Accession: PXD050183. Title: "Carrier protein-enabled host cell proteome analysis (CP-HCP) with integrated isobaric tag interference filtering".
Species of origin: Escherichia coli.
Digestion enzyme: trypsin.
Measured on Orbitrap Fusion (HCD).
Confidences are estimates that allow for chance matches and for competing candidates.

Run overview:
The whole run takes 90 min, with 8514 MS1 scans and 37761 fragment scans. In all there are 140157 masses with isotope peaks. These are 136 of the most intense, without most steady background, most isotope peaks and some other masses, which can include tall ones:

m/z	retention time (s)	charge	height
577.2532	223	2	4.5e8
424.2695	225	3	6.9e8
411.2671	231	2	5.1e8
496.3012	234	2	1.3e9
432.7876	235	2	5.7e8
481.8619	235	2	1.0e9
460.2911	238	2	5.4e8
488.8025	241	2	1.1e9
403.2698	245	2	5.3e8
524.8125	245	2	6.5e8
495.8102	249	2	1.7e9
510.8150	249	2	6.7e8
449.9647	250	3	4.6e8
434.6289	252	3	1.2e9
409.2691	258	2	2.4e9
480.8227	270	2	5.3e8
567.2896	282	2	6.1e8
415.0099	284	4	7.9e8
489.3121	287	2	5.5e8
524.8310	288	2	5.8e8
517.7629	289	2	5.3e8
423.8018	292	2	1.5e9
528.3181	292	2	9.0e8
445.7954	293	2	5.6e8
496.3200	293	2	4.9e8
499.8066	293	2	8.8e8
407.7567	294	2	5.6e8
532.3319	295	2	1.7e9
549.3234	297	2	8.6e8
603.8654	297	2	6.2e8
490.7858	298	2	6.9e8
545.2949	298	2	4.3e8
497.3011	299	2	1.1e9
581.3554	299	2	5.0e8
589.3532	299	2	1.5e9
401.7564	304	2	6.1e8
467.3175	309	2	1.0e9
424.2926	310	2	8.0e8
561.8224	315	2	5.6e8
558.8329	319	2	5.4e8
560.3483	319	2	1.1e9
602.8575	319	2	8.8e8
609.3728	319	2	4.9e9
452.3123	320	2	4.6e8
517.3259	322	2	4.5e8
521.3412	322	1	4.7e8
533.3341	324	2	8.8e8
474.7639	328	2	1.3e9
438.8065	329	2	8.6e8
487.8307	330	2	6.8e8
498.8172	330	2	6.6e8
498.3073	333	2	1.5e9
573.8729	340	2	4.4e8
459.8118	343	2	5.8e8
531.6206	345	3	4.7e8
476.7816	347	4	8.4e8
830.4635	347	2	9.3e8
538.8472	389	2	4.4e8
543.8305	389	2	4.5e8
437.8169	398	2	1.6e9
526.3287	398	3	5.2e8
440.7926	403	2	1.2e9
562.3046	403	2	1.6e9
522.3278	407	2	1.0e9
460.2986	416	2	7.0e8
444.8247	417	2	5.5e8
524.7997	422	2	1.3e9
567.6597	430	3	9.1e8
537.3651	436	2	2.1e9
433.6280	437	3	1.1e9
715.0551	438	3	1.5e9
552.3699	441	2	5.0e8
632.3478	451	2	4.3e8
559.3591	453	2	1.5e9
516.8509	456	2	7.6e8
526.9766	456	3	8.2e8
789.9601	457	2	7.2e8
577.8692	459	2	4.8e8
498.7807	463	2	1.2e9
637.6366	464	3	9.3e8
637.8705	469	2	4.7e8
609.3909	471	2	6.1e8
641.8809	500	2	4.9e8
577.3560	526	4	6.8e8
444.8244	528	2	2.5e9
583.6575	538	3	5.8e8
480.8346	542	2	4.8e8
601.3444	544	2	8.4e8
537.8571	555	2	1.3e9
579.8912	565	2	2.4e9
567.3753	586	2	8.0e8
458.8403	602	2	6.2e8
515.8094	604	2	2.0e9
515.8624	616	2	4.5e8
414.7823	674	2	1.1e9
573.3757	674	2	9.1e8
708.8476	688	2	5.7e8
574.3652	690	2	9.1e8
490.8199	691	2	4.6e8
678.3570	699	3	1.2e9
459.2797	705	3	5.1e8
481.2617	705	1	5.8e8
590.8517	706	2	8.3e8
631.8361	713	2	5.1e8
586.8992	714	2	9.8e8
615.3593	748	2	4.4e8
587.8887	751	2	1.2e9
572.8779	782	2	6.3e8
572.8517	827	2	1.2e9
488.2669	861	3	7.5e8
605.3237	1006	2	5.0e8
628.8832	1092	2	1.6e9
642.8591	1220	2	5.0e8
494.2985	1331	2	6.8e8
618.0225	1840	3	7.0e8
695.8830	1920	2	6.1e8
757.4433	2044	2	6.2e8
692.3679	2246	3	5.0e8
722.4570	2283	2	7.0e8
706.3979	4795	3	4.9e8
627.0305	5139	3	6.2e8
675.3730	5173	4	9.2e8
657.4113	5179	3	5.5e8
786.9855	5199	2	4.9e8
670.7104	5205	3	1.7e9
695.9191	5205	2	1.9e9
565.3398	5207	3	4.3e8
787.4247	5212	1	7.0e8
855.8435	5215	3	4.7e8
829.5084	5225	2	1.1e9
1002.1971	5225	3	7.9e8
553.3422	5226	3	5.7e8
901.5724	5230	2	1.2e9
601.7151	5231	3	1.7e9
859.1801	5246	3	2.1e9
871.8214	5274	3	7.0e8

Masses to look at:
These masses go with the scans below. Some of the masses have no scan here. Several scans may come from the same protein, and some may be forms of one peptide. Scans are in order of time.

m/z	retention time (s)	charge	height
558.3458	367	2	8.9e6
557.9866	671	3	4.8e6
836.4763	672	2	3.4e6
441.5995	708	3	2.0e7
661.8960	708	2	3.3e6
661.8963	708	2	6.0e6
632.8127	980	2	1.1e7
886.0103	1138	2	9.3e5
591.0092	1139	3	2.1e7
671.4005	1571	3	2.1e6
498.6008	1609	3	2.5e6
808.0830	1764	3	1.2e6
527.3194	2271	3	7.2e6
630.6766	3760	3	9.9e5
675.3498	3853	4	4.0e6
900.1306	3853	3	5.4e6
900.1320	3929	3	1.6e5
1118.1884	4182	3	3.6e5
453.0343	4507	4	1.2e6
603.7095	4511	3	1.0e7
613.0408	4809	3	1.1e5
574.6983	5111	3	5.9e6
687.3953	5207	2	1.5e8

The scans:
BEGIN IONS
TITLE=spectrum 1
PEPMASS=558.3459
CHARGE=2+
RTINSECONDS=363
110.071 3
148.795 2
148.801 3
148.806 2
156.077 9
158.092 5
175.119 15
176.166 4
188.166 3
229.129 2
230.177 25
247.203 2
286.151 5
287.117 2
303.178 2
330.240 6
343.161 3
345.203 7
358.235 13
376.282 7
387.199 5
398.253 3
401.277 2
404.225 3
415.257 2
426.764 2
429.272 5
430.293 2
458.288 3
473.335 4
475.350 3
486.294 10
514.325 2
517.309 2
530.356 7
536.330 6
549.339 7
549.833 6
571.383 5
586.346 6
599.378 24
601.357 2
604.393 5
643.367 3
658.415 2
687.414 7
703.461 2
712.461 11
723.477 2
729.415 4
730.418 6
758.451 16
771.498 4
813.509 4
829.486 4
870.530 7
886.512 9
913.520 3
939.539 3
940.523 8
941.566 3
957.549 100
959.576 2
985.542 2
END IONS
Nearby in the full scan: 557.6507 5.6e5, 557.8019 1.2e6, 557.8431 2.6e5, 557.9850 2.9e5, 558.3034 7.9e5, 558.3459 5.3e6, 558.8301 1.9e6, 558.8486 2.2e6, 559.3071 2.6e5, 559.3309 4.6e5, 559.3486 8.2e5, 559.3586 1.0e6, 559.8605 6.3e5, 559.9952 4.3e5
Peak assignments:
599.378: b4
758.451: y8
175.119: y1
358.235: b1
712.461: b5
486.294: b3
687.414: y7
549.339: precursor-H2O^2+
870.530: b7
330.240: a1
549.833: precursor-NH3^2+
158.092: y1-NH3
387.199: y4-NH3
571.383: a4
429.272: b2
286.151: y3-NH3
813.509: b6
458.288: a3
941.566: b8
404.225: y4
517.309: y5
229.129: y2-NH3
303.178: y3
401.277: a2
Call: [TMT6plex]-QAGIITGAR (prob. 99%)
Source protein: Regulatory protein AsnC (asnC, P0ACI8)

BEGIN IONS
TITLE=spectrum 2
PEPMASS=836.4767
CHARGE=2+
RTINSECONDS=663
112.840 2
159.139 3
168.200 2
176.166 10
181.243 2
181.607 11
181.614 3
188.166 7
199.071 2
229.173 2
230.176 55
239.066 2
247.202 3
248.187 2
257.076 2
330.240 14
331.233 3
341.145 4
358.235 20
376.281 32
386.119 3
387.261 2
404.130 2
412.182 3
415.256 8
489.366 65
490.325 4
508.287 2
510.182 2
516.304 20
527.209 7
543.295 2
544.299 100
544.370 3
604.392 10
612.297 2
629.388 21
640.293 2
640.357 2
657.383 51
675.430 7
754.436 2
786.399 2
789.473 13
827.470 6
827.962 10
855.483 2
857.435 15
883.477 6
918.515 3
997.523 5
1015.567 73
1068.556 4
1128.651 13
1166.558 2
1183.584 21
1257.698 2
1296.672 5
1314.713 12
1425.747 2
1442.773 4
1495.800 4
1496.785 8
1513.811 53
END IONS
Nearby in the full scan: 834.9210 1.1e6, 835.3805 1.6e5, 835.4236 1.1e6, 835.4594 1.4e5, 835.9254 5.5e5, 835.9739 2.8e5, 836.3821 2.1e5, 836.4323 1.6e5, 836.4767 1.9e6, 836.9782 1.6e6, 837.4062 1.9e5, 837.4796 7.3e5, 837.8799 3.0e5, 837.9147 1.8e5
Peak assignments:
544.299: b3
1015.567: y7
489.366: y2
657.383: b4
376.281: y1
629.388: a4
1183.584: b9
358.235: b1
516.304: a3
330.240: a1
789.473: y5
1128.651: y8
1314.713: y10
827.962: precursor-NH3^2+
604.392: y3
415.256: b2
527.209: internal-PENAD
675.430: y4
827.470: precursor-H2O^2+
883.477: b6
1296.672: b10
997.523: b7
1068.556: b8
918.515: y6
412.182: internal-PENA
1166.558: b9-NH3
640.357: b4-NH3
754.436: b5
1257.698: y9
855.483: a6
387.261: a2
508.287: y7^2+
Call: [TMT6plex]-QGEIPENADLK[TMT6plex] (prob. 99%)
Source protein: 33 kDa chaperonin (hslO, P0A6Y7)

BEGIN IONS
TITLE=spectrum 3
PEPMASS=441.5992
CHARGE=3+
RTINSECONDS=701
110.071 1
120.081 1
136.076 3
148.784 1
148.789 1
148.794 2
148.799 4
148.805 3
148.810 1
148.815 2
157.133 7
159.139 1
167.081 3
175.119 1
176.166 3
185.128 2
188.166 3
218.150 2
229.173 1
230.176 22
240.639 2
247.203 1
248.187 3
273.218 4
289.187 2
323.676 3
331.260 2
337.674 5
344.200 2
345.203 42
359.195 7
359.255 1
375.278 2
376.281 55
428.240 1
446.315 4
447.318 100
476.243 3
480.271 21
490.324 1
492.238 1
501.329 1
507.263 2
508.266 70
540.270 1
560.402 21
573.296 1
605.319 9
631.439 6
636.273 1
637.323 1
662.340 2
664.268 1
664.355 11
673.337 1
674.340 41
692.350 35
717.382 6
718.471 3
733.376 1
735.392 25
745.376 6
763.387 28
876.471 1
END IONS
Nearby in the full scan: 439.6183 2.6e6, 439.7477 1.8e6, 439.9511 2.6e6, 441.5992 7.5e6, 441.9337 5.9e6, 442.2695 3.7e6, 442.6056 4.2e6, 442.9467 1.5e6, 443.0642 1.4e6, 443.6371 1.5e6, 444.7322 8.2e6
Peak assignments:
447.318: y2
508.266: b2
376.281: y1
345.203: b1
674.340: b4-H2O
692.350: b4
763.387: b5
735.392: a5
480.271: a2
560.402: y3
664.355: a4
605.319: b3
157.133: internal-AL-CO
745.376: b5-H2O
631.439: y4
136.076: imm Y
718.471: y5
185.128: internal-AL
359.255: y1-NH3
876.471: b6
Call: [TMT6plex]-DYPSALAK[TMT6plex] (prob. 99%)
Source protein: Regulatory protein AsnC (asnC, P0ACI8)

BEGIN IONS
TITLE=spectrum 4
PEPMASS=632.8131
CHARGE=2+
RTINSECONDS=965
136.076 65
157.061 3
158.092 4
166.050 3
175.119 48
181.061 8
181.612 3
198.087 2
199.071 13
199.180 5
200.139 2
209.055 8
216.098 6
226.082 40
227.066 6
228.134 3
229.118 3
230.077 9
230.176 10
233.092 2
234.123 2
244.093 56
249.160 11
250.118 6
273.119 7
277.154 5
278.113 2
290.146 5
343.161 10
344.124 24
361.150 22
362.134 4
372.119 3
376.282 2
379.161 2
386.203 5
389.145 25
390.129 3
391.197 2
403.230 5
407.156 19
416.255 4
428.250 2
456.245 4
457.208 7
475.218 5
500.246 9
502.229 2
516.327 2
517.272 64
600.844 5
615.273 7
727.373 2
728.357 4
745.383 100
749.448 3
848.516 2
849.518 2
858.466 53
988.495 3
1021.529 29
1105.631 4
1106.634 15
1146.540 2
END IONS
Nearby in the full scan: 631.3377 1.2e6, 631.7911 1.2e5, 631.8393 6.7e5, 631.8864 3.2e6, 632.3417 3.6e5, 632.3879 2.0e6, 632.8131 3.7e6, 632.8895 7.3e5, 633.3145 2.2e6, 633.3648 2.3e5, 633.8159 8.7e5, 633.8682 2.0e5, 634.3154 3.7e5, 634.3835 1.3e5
Peak assignments:
745.383: y6
136.076: imm Y
517.272: y4
244.093: b2
858.466: y7
175.119: y1
226.082: b2-H2O
1021.529: y8
389.145: b3-H2O
407.156: b3
249.160: internal-YL-CO
343.161: internal-IDN
230.077: internal-DN
500.246: y4-NH3
273.119: y2-NH3
615.273: y5-NH3
216.098: a2
227.066: b2-NH3
250.118: internal-NY-CO
290.146: y2
403.230: y3
277.154: internal-YL
386.203: y3-NH3
158.092: y1-NH3
728.357: y6-NH3
456.245: internal-LIDN
390.129: b3-NH3
229.118: internal-ID
228.134: internal-NL
391.197: internal-NYL
502.229: b4-H2O
200.139: internal-NL-CO
727.373: y6-H2O
278.113: internal-NY
379.161: a3
Call: ENYLIDNLDR (prob. 99%)
Source protein: Regulatory protein AsnC (asnC, P0ACI8)

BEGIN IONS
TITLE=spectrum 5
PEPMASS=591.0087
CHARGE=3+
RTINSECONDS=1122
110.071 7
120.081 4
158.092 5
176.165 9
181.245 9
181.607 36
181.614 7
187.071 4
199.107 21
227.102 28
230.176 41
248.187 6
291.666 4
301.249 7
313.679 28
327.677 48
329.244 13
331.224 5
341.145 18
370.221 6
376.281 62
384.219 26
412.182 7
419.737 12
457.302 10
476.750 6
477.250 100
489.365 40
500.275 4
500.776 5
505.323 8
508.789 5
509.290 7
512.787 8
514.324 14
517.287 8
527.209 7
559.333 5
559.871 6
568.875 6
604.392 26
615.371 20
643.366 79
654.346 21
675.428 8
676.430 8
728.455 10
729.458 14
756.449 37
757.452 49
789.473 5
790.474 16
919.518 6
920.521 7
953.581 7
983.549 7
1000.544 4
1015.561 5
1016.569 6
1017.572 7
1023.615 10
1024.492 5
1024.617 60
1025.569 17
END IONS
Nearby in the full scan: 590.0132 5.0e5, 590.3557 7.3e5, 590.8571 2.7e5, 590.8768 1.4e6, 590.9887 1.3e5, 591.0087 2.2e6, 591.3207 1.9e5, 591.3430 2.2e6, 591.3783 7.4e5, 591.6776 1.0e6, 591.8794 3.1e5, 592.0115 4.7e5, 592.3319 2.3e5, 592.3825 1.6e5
Relative to scan 2, the neutral mass is about 99.07 Da heavier. Recurring here: scan 2's y1, y2, y3, y4, y5 and y7. Shifted by that mass: scan 2's b1 to 457.302 (b2 here), b2 to 514.324 (b3 here), b3 to 643.366 (b4 here), b4 to 756.449 (b5 here).
Peak assignments:
643.366: b4
376.281: y1
489.365: y2
756.449: b5
604.392: y3
615.371: a4
514.324: b3
329.244: b1
457.302: b2
728.455: a5
675.428: y4
301.249: a1
1017.572: y7 M+2
1016.569: y7 M+1
1015.561: y7
789.473: y5
Call: [TMT6plex]-VQGEIPENADLK[TMT6plex] (prob. 99%)
Source protein: 33 kDa chaperonin (hslO, P0A6Y7)

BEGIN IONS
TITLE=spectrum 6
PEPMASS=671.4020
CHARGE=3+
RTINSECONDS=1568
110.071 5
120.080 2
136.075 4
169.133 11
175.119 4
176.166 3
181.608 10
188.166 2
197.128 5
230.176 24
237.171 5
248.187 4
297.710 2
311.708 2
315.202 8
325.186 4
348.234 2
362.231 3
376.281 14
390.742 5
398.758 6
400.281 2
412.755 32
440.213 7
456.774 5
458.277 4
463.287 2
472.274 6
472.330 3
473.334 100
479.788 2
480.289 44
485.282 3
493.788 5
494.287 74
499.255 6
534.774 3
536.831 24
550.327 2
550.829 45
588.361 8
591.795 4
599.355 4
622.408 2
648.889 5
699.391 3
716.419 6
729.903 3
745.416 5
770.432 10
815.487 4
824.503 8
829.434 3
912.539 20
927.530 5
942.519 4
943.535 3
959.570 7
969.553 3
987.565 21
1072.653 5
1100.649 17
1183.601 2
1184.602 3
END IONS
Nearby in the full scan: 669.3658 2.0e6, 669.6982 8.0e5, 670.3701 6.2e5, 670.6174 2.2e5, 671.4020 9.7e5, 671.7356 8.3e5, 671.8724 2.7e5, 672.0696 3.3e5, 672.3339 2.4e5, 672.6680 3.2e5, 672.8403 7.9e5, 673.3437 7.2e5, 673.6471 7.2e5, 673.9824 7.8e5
Peak assignments: no assignments
Call: unknown

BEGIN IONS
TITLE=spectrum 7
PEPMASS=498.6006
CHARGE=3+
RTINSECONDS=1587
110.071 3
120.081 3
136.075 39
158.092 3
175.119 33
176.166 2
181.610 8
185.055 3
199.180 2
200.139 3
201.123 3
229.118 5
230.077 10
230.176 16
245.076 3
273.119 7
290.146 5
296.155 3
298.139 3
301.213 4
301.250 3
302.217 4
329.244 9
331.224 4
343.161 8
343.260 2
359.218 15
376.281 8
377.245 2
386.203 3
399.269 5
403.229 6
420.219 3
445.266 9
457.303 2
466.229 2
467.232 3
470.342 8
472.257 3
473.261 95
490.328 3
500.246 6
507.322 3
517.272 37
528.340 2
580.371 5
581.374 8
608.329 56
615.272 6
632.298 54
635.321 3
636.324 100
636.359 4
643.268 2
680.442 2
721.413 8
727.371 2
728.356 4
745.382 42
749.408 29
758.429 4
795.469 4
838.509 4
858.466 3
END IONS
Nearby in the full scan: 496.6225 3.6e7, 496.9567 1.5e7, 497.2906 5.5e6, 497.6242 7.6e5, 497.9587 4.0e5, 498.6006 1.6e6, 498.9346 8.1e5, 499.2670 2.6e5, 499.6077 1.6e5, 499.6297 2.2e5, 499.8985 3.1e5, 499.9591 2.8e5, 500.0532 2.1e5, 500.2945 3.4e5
Compared with scan 4, this peptide measures about 229.17 Da heavier. Shared peaks include scan 4's y1, y2, y3, y4, y6 and y7. Shifted by that mass: that scan's b3 to 636.324.
Peak assignments:
636.324: b3
608.329: a3
632.298: y5
745.382: y6
136.075: imm Y
517.272: y4
175.119: y1
749.408: b4
230.077: internal-DN
343.161: internal-IDN
273.119: y2-NH3
615.272: y5-NH3
403.229: y3
500.246: y4-NH3
290.146: y2
229.118: internal-ID
728.356: y6-NH3
386.203: y3-NH3
158.092: y1-NH3
858.466: y7
201.123: internal-ID-CO
727.371: y6-H2O
Call: [TMT6plex]-ENYLIDNLDR (prob. 99%)
Source protein: Regulatory protein AsnC (asnC, P0ACI8)

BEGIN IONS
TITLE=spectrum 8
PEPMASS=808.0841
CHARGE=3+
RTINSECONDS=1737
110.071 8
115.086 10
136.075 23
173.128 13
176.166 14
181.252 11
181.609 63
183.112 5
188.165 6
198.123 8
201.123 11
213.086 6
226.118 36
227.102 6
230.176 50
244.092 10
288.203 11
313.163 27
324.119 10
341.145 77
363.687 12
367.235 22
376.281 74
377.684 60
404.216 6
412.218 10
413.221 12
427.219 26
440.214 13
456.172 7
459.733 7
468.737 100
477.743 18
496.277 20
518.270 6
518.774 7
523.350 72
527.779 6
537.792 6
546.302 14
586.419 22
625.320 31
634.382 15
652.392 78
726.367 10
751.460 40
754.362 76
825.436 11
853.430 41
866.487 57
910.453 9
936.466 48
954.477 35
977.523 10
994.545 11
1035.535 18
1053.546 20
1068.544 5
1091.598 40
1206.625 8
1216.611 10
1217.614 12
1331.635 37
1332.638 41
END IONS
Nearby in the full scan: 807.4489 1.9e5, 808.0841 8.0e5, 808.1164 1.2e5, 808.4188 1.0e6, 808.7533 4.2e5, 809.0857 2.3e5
Peak assignments:
468.737: b6-H2O^2+
652.392: y3
341.145: internal-DPQ
754.362: b4
376.281: y1
523.350: y2
377.684: b4^2+
866.487: y5
936.466: b6-H2O
853.430: b5
1332.638: b9 M+1
751.460: y4
1091.598: y7
1331.635: b9
226.118: internal-PQ
954.477: b6
625.320: b3
313.163: b3^2+
427.219: b5^2+
136.075: imm Y
367.235: b1
1053.546: b7
496.277: b2
1035.535: b7-H2O
477.743: b6^2+
634.382: y3-H2O
546.302: y7^2+
173.128: internal-VT-CO
440.214: internal-PQDV
1217.614: b8 M+1
994.545: y6
825.436: a5
201.123: internal-VT
726.367: y10-NH3^2+
1216.611: b8
977.523: y6-NH3
244.092: internal-QD
198.123: internal-PQ-CO
1206.625: y8
110.071: imm H
456.172: internal-DPQD
518.774: b7-H2O^2+ M+1
537.792: y7-NH3^2+
213.086: internal-DP
518.270: b7-H2O^2+
183.112: internal-VT-H2O
Call: [TMT6plex]-HEEEVTVYDPQDVEFK[TMT6plex] (prob. 99%)
Source protein: 33 kDa chaperonin (hslO, P0A6Y7)

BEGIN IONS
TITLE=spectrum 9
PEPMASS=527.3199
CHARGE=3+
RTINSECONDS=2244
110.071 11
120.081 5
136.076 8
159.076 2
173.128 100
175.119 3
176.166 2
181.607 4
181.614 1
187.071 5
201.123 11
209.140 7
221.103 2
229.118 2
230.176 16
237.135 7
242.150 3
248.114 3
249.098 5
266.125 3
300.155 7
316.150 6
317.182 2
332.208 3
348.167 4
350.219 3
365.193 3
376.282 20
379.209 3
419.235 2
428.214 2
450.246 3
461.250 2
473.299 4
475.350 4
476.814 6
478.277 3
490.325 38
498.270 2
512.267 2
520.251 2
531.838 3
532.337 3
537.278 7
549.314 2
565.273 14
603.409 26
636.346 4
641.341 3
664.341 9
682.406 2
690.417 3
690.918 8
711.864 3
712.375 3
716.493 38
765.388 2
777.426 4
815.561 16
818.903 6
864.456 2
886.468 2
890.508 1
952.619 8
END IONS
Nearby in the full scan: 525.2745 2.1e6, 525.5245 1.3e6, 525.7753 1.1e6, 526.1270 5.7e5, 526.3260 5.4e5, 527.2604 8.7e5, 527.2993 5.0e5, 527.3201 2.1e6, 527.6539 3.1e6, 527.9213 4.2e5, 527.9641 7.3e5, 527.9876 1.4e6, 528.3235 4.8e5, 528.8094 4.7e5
Peak assignments:
173.128: a2
716.493: y4
490.325: y2
603.409: y3
376.282: y1
815.561: y5
201.123: b2
110.071: imm H
952.619: y6
237.135: internal-HV
300.155: internal-IDA
209.140: internal-HV-CO
316.150: b3
476.814: y6^2+
187.071: internal-DA
473.299: y2-NH3
242.150: internal-LQ
266.125: internal-QH
365.193: internal-QHV
690.417: y10^2+
478.277: internal-LQHV
350.219: internal-HVL
450.246: internal-ALQH
532.337: y7-NH3^2+
379.209: internal-LQH
159.076: internal-DA-CO
864.456: b8
765.388: b7
428.214: internal-DALQ
229.118: internal-ID
Call: SIDALQHVLINK[TMT6plex] (prob. 99%)
Source protein: Regulatory protein AsnC (asnC, P0ACI8)

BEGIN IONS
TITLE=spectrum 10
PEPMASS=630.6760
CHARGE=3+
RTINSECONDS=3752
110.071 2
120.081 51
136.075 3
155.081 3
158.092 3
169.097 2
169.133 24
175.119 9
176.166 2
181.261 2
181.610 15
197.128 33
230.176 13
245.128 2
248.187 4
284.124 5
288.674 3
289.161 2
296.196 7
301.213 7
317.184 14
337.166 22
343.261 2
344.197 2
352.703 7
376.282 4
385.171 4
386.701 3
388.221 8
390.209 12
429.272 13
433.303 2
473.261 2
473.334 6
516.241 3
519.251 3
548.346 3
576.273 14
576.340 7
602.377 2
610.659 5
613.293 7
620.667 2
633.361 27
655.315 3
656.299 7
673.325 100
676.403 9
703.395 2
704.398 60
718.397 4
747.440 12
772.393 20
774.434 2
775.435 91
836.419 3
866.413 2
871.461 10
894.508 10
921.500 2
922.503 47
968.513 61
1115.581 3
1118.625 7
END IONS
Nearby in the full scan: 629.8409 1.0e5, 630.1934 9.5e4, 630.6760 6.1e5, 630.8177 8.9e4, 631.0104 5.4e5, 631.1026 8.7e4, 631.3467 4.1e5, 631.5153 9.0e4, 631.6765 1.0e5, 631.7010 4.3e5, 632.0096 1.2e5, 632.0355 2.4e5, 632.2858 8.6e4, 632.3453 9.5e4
Peak assignments:
673.325: y7
775.435: b6
968.513: y10
704.398: b5
120.081: imm F
922.503: b7
197.128: internal-PV
633.361: b4
169.133: internal-PV-CO
337.166: y7^2+
772.393: y8
576.273: y6
390.209: y4
894.508: a7
871.461: y9
175.119: y1
656.299: y7-NH3
1118.625: b9
296.196: internal-PVV
576.340: b3
284.124: internal-PGE
385.171: internal-PGET
519.251: y5
155.081: internal-PG
655.315: y7-H2O
158.092: y1-NH3
1115.581: y11
386.701: y8^2+
344.197: internal-FPV
245.128: internal-FP
289.161: y3
Call: [TMT6plex]-AQFGAAFPVVPGETGGR (prob. 99%)
Source protein: Threonylcarbamoyl-AMP synthase (tsaC, Q8X8F8)

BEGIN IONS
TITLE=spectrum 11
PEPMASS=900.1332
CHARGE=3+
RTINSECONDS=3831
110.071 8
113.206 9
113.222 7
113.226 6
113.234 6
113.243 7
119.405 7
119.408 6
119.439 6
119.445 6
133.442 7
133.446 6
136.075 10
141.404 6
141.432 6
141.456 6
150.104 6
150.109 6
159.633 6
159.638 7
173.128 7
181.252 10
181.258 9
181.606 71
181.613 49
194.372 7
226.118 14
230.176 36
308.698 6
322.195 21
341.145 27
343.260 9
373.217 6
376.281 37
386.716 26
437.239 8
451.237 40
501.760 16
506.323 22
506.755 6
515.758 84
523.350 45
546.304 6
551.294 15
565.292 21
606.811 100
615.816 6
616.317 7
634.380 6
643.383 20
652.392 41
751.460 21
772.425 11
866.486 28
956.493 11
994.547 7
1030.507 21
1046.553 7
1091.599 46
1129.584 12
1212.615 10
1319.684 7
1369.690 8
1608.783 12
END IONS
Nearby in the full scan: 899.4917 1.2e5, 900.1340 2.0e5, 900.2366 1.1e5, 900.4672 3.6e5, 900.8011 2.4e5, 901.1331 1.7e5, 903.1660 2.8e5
Relative to scan 8, this peptide measures about 276.15 Da heavier. The peaks in common include that scan's y1, y2, y3, y4, y5, y6, y7 and y7^2+. Moved by the same mass, divided by the ion's charge: scan 8's b1 to 643.383 (b3 here), b2 to 772.425 (b4 here), b3^2+ to 451.237 (b5^2+ here), b4 to 1030.507 (b6 here), b4^2+ to 515.758 (b6^2+ here).
Peak assignments:
606.811: b8-H2O^2+
515.758: b6^2+
1091.599: y7
523.350: y2
652.392: y3
451.237: b5^2+
376.281: y1
866.486: y5
341.145: internal-DPQ
386.716: b4^2+
506.323: b2
751.460: y4
565.292: b7^2+
1030.507: b6
322.195: b3^2+
643.383: b3
226.118: internal-PQ
1129.584: b7
772.425: b4
1212.615: b8-H2O
136.075: imm Y
343.260: b1
110.071: imm H
1369.690: y9
616.317: b8^2+ M+1
994.547: y6
506.755: b6-H2O^2+
546.304: y7^2+
615.816: b8^2+
634.380: y3-H2O
Call: [TMT6plex]-LYHEEEVTVYDPQDVEFK[TMT6plex] (prob. 99%)
Source protein: 33 kDa chaperonin (hslO, P0A6Y7)

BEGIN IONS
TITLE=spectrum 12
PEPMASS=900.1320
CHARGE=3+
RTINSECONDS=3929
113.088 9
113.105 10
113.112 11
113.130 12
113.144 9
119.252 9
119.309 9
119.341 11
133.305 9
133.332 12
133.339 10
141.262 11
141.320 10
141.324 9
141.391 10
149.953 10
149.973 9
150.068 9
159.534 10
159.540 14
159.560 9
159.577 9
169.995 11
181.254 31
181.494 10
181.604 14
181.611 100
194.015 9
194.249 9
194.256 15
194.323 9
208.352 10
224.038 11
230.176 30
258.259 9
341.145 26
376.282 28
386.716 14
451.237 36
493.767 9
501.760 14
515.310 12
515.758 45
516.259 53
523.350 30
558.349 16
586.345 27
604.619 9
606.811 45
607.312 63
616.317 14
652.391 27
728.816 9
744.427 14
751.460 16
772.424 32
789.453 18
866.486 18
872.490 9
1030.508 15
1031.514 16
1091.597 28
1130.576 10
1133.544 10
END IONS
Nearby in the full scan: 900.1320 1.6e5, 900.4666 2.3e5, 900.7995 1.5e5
The same precursor as scan 11, but 2 min later. Shared peaks include that scan's b6, b6^2+, y1, y2, y3, y4, y5 and y7.
Peak assignments:
607.312: b8-H2O^2+ M+1
516.259: b6^2+ M+1
515.758: b6^2+
606.811: b8-H2O^2+
451.237: b5^2+
772.424: b4
523.350: y2
1091.597: y7
376.282: y1
652.391: y3
341.145: internal-DPQ
866.486: y5
751.460: y4
1031.514: b6 M+1
1030.508: b6
386.716: b4^2+
744.427: a4
Call: [TMT6plex]-LYHEEEVTVYDPQDVEFK[TMT6plex] (prob. 99%)
Source protein: 33 kDa chaperonin (hslO, P0A6Y7)

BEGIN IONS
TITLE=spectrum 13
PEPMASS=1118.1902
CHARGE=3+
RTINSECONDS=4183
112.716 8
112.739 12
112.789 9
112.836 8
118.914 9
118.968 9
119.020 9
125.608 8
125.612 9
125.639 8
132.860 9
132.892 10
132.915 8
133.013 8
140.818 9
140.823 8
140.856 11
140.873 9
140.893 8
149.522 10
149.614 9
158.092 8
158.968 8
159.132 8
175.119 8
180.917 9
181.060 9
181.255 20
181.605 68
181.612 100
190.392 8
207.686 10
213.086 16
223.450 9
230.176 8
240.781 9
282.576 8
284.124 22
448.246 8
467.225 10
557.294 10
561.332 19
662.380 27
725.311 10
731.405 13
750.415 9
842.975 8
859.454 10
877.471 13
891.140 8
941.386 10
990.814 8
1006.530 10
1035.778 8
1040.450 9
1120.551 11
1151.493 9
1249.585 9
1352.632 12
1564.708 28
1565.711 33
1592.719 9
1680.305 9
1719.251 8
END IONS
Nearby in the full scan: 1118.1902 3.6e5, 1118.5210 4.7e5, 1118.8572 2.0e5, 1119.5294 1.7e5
Peak assignments:
1565.711: y13 M+1
1564.708: y13
662.380: b4
284.124: internal-PDA
561.332: b3
731.405: b5-H2O
877.471: b6
1352.632: y11
1120.551: b8
467.225: y3
941.386: y7
859.454: b6-H2O
725.311: y5
1151.493: y9-NH3
1040.450: y8
1592.719: b12
1249.585: b9
448.246: b2
158.092: y1-NH3
175.119: y1
Call: [TMT6plex]-SMLTSQQDENDNPVPDALQVTDEEYER (prob. 99%)
Source protein: Regulatory ATPase RavA (ravA, P31473)

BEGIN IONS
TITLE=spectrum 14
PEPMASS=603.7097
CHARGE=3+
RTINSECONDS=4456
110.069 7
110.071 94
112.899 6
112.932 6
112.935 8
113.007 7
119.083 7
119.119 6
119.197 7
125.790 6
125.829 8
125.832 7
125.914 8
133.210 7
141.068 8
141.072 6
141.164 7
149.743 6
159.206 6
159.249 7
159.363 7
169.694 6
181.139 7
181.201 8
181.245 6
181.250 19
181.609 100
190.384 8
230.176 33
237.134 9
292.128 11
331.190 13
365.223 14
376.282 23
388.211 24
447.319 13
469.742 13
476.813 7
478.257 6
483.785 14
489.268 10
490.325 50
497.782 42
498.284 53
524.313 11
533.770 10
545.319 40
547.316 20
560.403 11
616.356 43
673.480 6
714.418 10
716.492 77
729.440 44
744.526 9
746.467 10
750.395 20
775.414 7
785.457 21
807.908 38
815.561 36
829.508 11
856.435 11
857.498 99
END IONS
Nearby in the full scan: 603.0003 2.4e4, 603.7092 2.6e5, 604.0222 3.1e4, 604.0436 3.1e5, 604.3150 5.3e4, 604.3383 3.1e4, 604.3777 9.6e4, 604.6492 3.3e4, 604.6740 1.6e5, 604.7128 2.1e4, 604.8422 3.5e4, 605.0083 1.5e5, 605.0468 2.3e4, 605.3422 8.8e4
Against scan 9, the neutral mass is about 229.17 Da heavier. Shared peaks include that scan's y1, y2, y4, y5 and y6^2+. Moved by the same mass: that scan's b3 to 545.319.
Peak assignments:
857.498: b6
110.071: imm H
716.492: y4
490.325: y2
729.440: b5
616.356: b4
497.782: b7^2+
545.319: b3
815.561: y5
376.282: y1
547.316: b8^2+
829.508: a6
489.268: b7-NH3^2+
237.134: internal-HV
476.813: y6^2+
Call: [TMT6plex]-SIDALQHVLINK[TMT6plex] (prob. 99%)
Source protein: Regulatory protein AsnC (asnC, P0ACI8)

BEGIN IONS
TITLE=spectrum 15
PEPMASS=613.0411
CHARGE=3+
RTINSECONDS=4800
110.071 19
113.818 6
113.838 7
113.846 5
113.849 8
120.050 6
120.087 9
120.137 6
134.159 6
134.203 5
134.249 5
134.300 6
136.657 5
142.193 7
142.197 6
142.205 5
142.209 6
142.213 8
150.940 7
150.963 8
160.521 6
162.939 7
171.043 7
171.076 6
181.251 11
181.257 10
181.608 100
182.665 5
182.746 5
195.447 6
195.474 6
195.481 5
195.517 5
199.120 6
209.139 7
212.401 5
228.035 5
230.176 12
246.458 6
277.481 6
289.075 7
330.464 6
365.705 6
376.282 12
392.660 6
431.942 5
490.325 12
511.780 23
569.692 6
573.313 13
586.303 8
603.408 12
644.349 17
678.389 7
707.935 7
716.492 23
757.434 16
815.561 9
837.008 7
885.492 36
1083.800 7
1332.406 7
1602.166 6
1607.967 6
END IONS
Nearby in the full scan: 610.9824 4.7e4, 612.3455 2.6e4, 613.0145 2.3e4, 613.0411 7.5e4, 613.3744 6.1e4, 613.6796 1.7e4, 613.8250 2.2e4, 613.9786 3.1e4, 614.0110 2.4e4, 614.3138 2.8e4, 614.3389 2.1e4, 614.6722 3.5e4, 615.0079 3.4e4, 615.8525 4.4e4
Against scan 14, the neutral mass is about 27.99 Da heavier. Shared peaks include scan 14's y1, y2, y4 and y5. Shifted by that mass, divided by the ion's charge: scan 14's b3 to 573.313, b4 to 644.349, b5 to 757.434, b6 to 885.492, b7^2+ to 511.780.
Peak assignments:
885.492: b6
716.492: y4
511.780: b7^2+
110.071: imm H
644.349: b4
757.434: b5
573.313: b3
603.408: y3
490.325: y2
376.282: y1
815.561: y5
Call: [TMT6plex]-S[Formyl]IDALQHVLINK[TMT6plex] (prob. 85%)
Source protein: Regulatory protein AsnC (asnC, P0ACI8)

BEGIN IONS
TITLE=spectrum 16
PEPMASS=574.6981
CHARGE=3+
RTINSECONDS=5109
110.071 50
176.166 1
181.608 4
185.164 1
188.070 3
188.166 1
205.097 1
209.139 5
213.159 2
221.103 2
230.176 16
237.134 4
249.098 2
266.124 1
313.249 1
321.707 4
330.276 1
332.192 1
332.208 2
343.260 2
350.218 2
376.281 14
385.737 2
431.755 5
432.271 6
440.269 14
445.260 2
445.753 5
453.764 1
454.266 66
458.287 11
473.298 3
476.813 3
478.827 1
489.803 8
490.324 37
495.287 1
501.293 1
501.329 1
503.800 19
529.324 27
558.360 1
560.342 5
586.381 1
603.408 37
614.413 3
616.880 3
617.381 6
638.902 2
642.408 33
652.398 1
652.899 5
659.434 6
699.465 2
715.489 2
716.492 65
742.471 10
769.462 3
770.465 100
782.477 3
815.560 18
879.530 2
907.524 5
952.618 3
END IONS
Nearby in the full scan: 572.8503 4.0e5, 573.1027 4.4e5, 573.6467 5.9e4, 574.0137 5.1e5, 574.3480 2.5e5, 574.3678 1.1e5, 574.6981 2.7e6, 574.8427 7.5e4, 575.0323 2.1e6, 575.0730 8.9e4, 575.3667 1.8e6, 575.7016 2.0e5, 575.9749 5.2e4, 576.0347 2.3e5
Against scan 14, the neutral mass is about 87.03 Da lighter. Recurring here: scan 14's y1, y2, y4, y5 and y6^2+. Shifted by that mass, divided by the ion's charge: scan 14's b3 to 458.287 (b2 here), b4 to 529.324 (b3 here), b5 to 642.408 (b4 here), b6 to 770.465 (b5 here), b7^2+ to 454.266 (b6^2+ here).
Peak assignments:
770.465: b5
454.266: b6^2+
716.492: y4
110.071: imm H
490.324: y2
603.408: y3
642.408: b4
529.324: b3
503.800: b7^2+
815.560: y5
376.281: y1
440.269: b2-H2O
458.287: b2
742.471: a5
209.139: internal-HV-CO
445.753: b6-NH3^2+
560.342: b8^2+
907.524: b6
237.134: internal-HV
614.413: a4
473.298: y2-NH3
952.618: y6
476.813: y6^2+
616.880: b9^2+
343.260: b1
699.465: y4-NH3
445.260: b6-H2O^2+
213.159: internal-VL
879.530: a6
350.218: internal-HVL
501.329: a3
185.164: internal-VL-CO
586.381: y3-NH3
495.287: b7-NH3^2+
266.124: internal-QH
Call: [TMT6plex]-IDALQHVLINK[TMT6plex] (prob. 99%)
Source protein: Regulatory protein AsnC (asnC, P0ACI8)

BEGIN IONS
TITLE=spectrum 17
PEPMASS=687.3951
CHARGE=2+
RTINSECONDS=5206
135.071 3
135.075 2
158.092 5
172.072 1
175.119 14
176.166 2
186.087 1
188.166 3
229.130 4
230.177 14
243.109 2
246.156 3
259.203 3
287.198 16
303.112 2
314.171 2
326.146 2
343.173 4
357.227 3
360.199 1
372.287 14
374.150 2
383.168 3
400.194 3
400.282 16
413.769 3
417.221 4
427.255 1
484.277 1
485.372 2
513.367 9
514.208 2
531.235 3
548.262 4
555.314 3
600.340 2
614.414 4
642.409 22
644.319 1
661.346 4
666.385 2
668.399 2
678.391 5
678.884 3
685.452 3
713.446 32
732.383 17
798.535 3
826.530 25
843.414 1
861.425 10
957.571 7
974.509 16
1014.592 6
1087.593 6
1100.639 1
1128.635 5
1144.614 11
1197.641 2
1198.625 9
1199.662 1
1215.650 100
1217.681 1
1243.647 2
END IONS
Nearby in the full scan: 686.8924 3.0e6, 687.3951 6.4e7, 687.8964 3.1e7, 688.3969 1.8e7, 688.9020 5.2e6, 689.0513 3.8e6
Peak assignments:
713.446: b5
826.530: b6
642.409: b4
732.383: y7
974.509: y9
175.119: y1
861.425: y8
957.571: b7
1087.593: y10
1014.592: b8
678.391: precursor-H2O^2+
1128.635: b9
158.092: y1-NH3
343.173: y3-NH3
548.262: y5
229.130: y2-NH3
417.221: y4
661.346: y6
798.535: a6
246.156: y2
400.194: y4-NH3
531.235: y5-NH3
678.884: precursor-NH3^2+
303.112: internal-MGN
314.171: internal-LEA
243.109: internal-GNA
374.150: internal-MGNA
1100.639: a9
1199.662: b10
172.072: internal-GN
360.199: y3
427.255: internal-ILEA
186.087: internal-NA
843.414: y8-H2O
644.319: y6-NH3
Call: [TMT6plex]-GILEALMGNAR (prob. 99%)
Source protein: Regulatory protein AsnC (asnC, P0ACI8)

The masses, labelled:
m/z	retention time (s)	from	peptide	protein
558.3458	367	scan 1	[TMT6plex]-QAGIITGAR	asnC
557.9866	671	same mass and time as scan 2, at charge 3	[TMT6plex]-QGEIPENADLK[TMT6plex]	hslO
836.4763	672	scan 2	[TMT6plex]-QGEIPENADLK[TMT6plex]	hslO
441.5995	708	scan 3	[TMT6plex]-DYPSALAK[TMT6plex]	asnC
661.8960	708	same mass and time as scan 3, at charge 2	[TMT6plex]-DYPSALAK[TMT6plex]	asnC
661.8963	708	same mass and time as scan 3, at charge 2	[TMT6plex]-DYPSALAK[TMT6plex]	asnC
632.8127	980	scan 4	ENYLIDNLDR	asnC
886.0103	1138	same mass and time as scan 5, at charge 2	[TMT6plex]-VQGEIPENADLK[TMT6plex]	hslO
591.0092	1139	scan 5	[TMT6plex]-VQGEIPENADLK[TMT6plex]	hslO
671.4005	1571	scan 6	not assigned	-
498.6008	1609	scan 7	[TMT6plex]-ENYLIDNLDR	asnC
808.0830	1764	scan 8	[TMT6plex]-HEEEVTVYDPQDVEFK[TMT6plex]	hslO
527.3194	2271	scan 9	SIDALQHVLINK[TMT6plex]	asnC
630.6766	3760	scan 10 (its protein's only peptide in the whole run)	[TMT6plex]-AQFGAAFPVVPGETGGR	tsaC (rests on one peptide)
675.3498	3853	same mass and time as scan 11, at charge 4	[TMT6plex]-LYHEEEVTVYDPQDVEFK[TMT6plex]	hslO
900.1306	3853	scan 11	[TMT6plex]-LYHEEEVTVYDPQDVEFK[TMT6plex]	hslO
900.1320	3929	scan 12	[TMT6plex]-LYHEEEVTVYDPQDVEFK[TMT6plex]	hslO
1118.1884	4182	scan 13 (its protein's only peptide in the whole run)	[TMT6plex]-SMLTSQQDENDNPVPDALQVTDEEYER	ravA (rests on one peptide)
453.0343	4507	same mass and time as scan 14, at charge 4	[TMT6plex]-SIDALQHVLINK[TMT6plex]	asnC
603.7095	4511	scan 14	[TMT6plex]-SIDALQHVLINK[TMT6plex]	asnC
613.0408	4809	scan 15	[TMT6plex]-S[Formyl]IDALQHVLINK[TMT6plex]	asnC
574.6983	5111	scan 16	[TMT6plex]-IDALQHVLINK[TMT6plex]	asnC
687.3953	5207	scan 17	[TMT6plex]-GILEALMGNAR	asnC

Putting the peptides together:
- Scans 1, 3, 4, 7, 9, 14, 15, 16 and 17: 6 peptides of Regulatory protein AsnC (asnC, P0ACI8). These scans cover residues 2-22, 48-56, 81-88 and 115-126 of its 152 residues.
- Scans 2, 5, 8, 11 and 12: 4 peptides of 33 kDa chaperonin (hslO, P0A6Y7). These scans cover residues 94-105 and 212-229 of its 292 residues.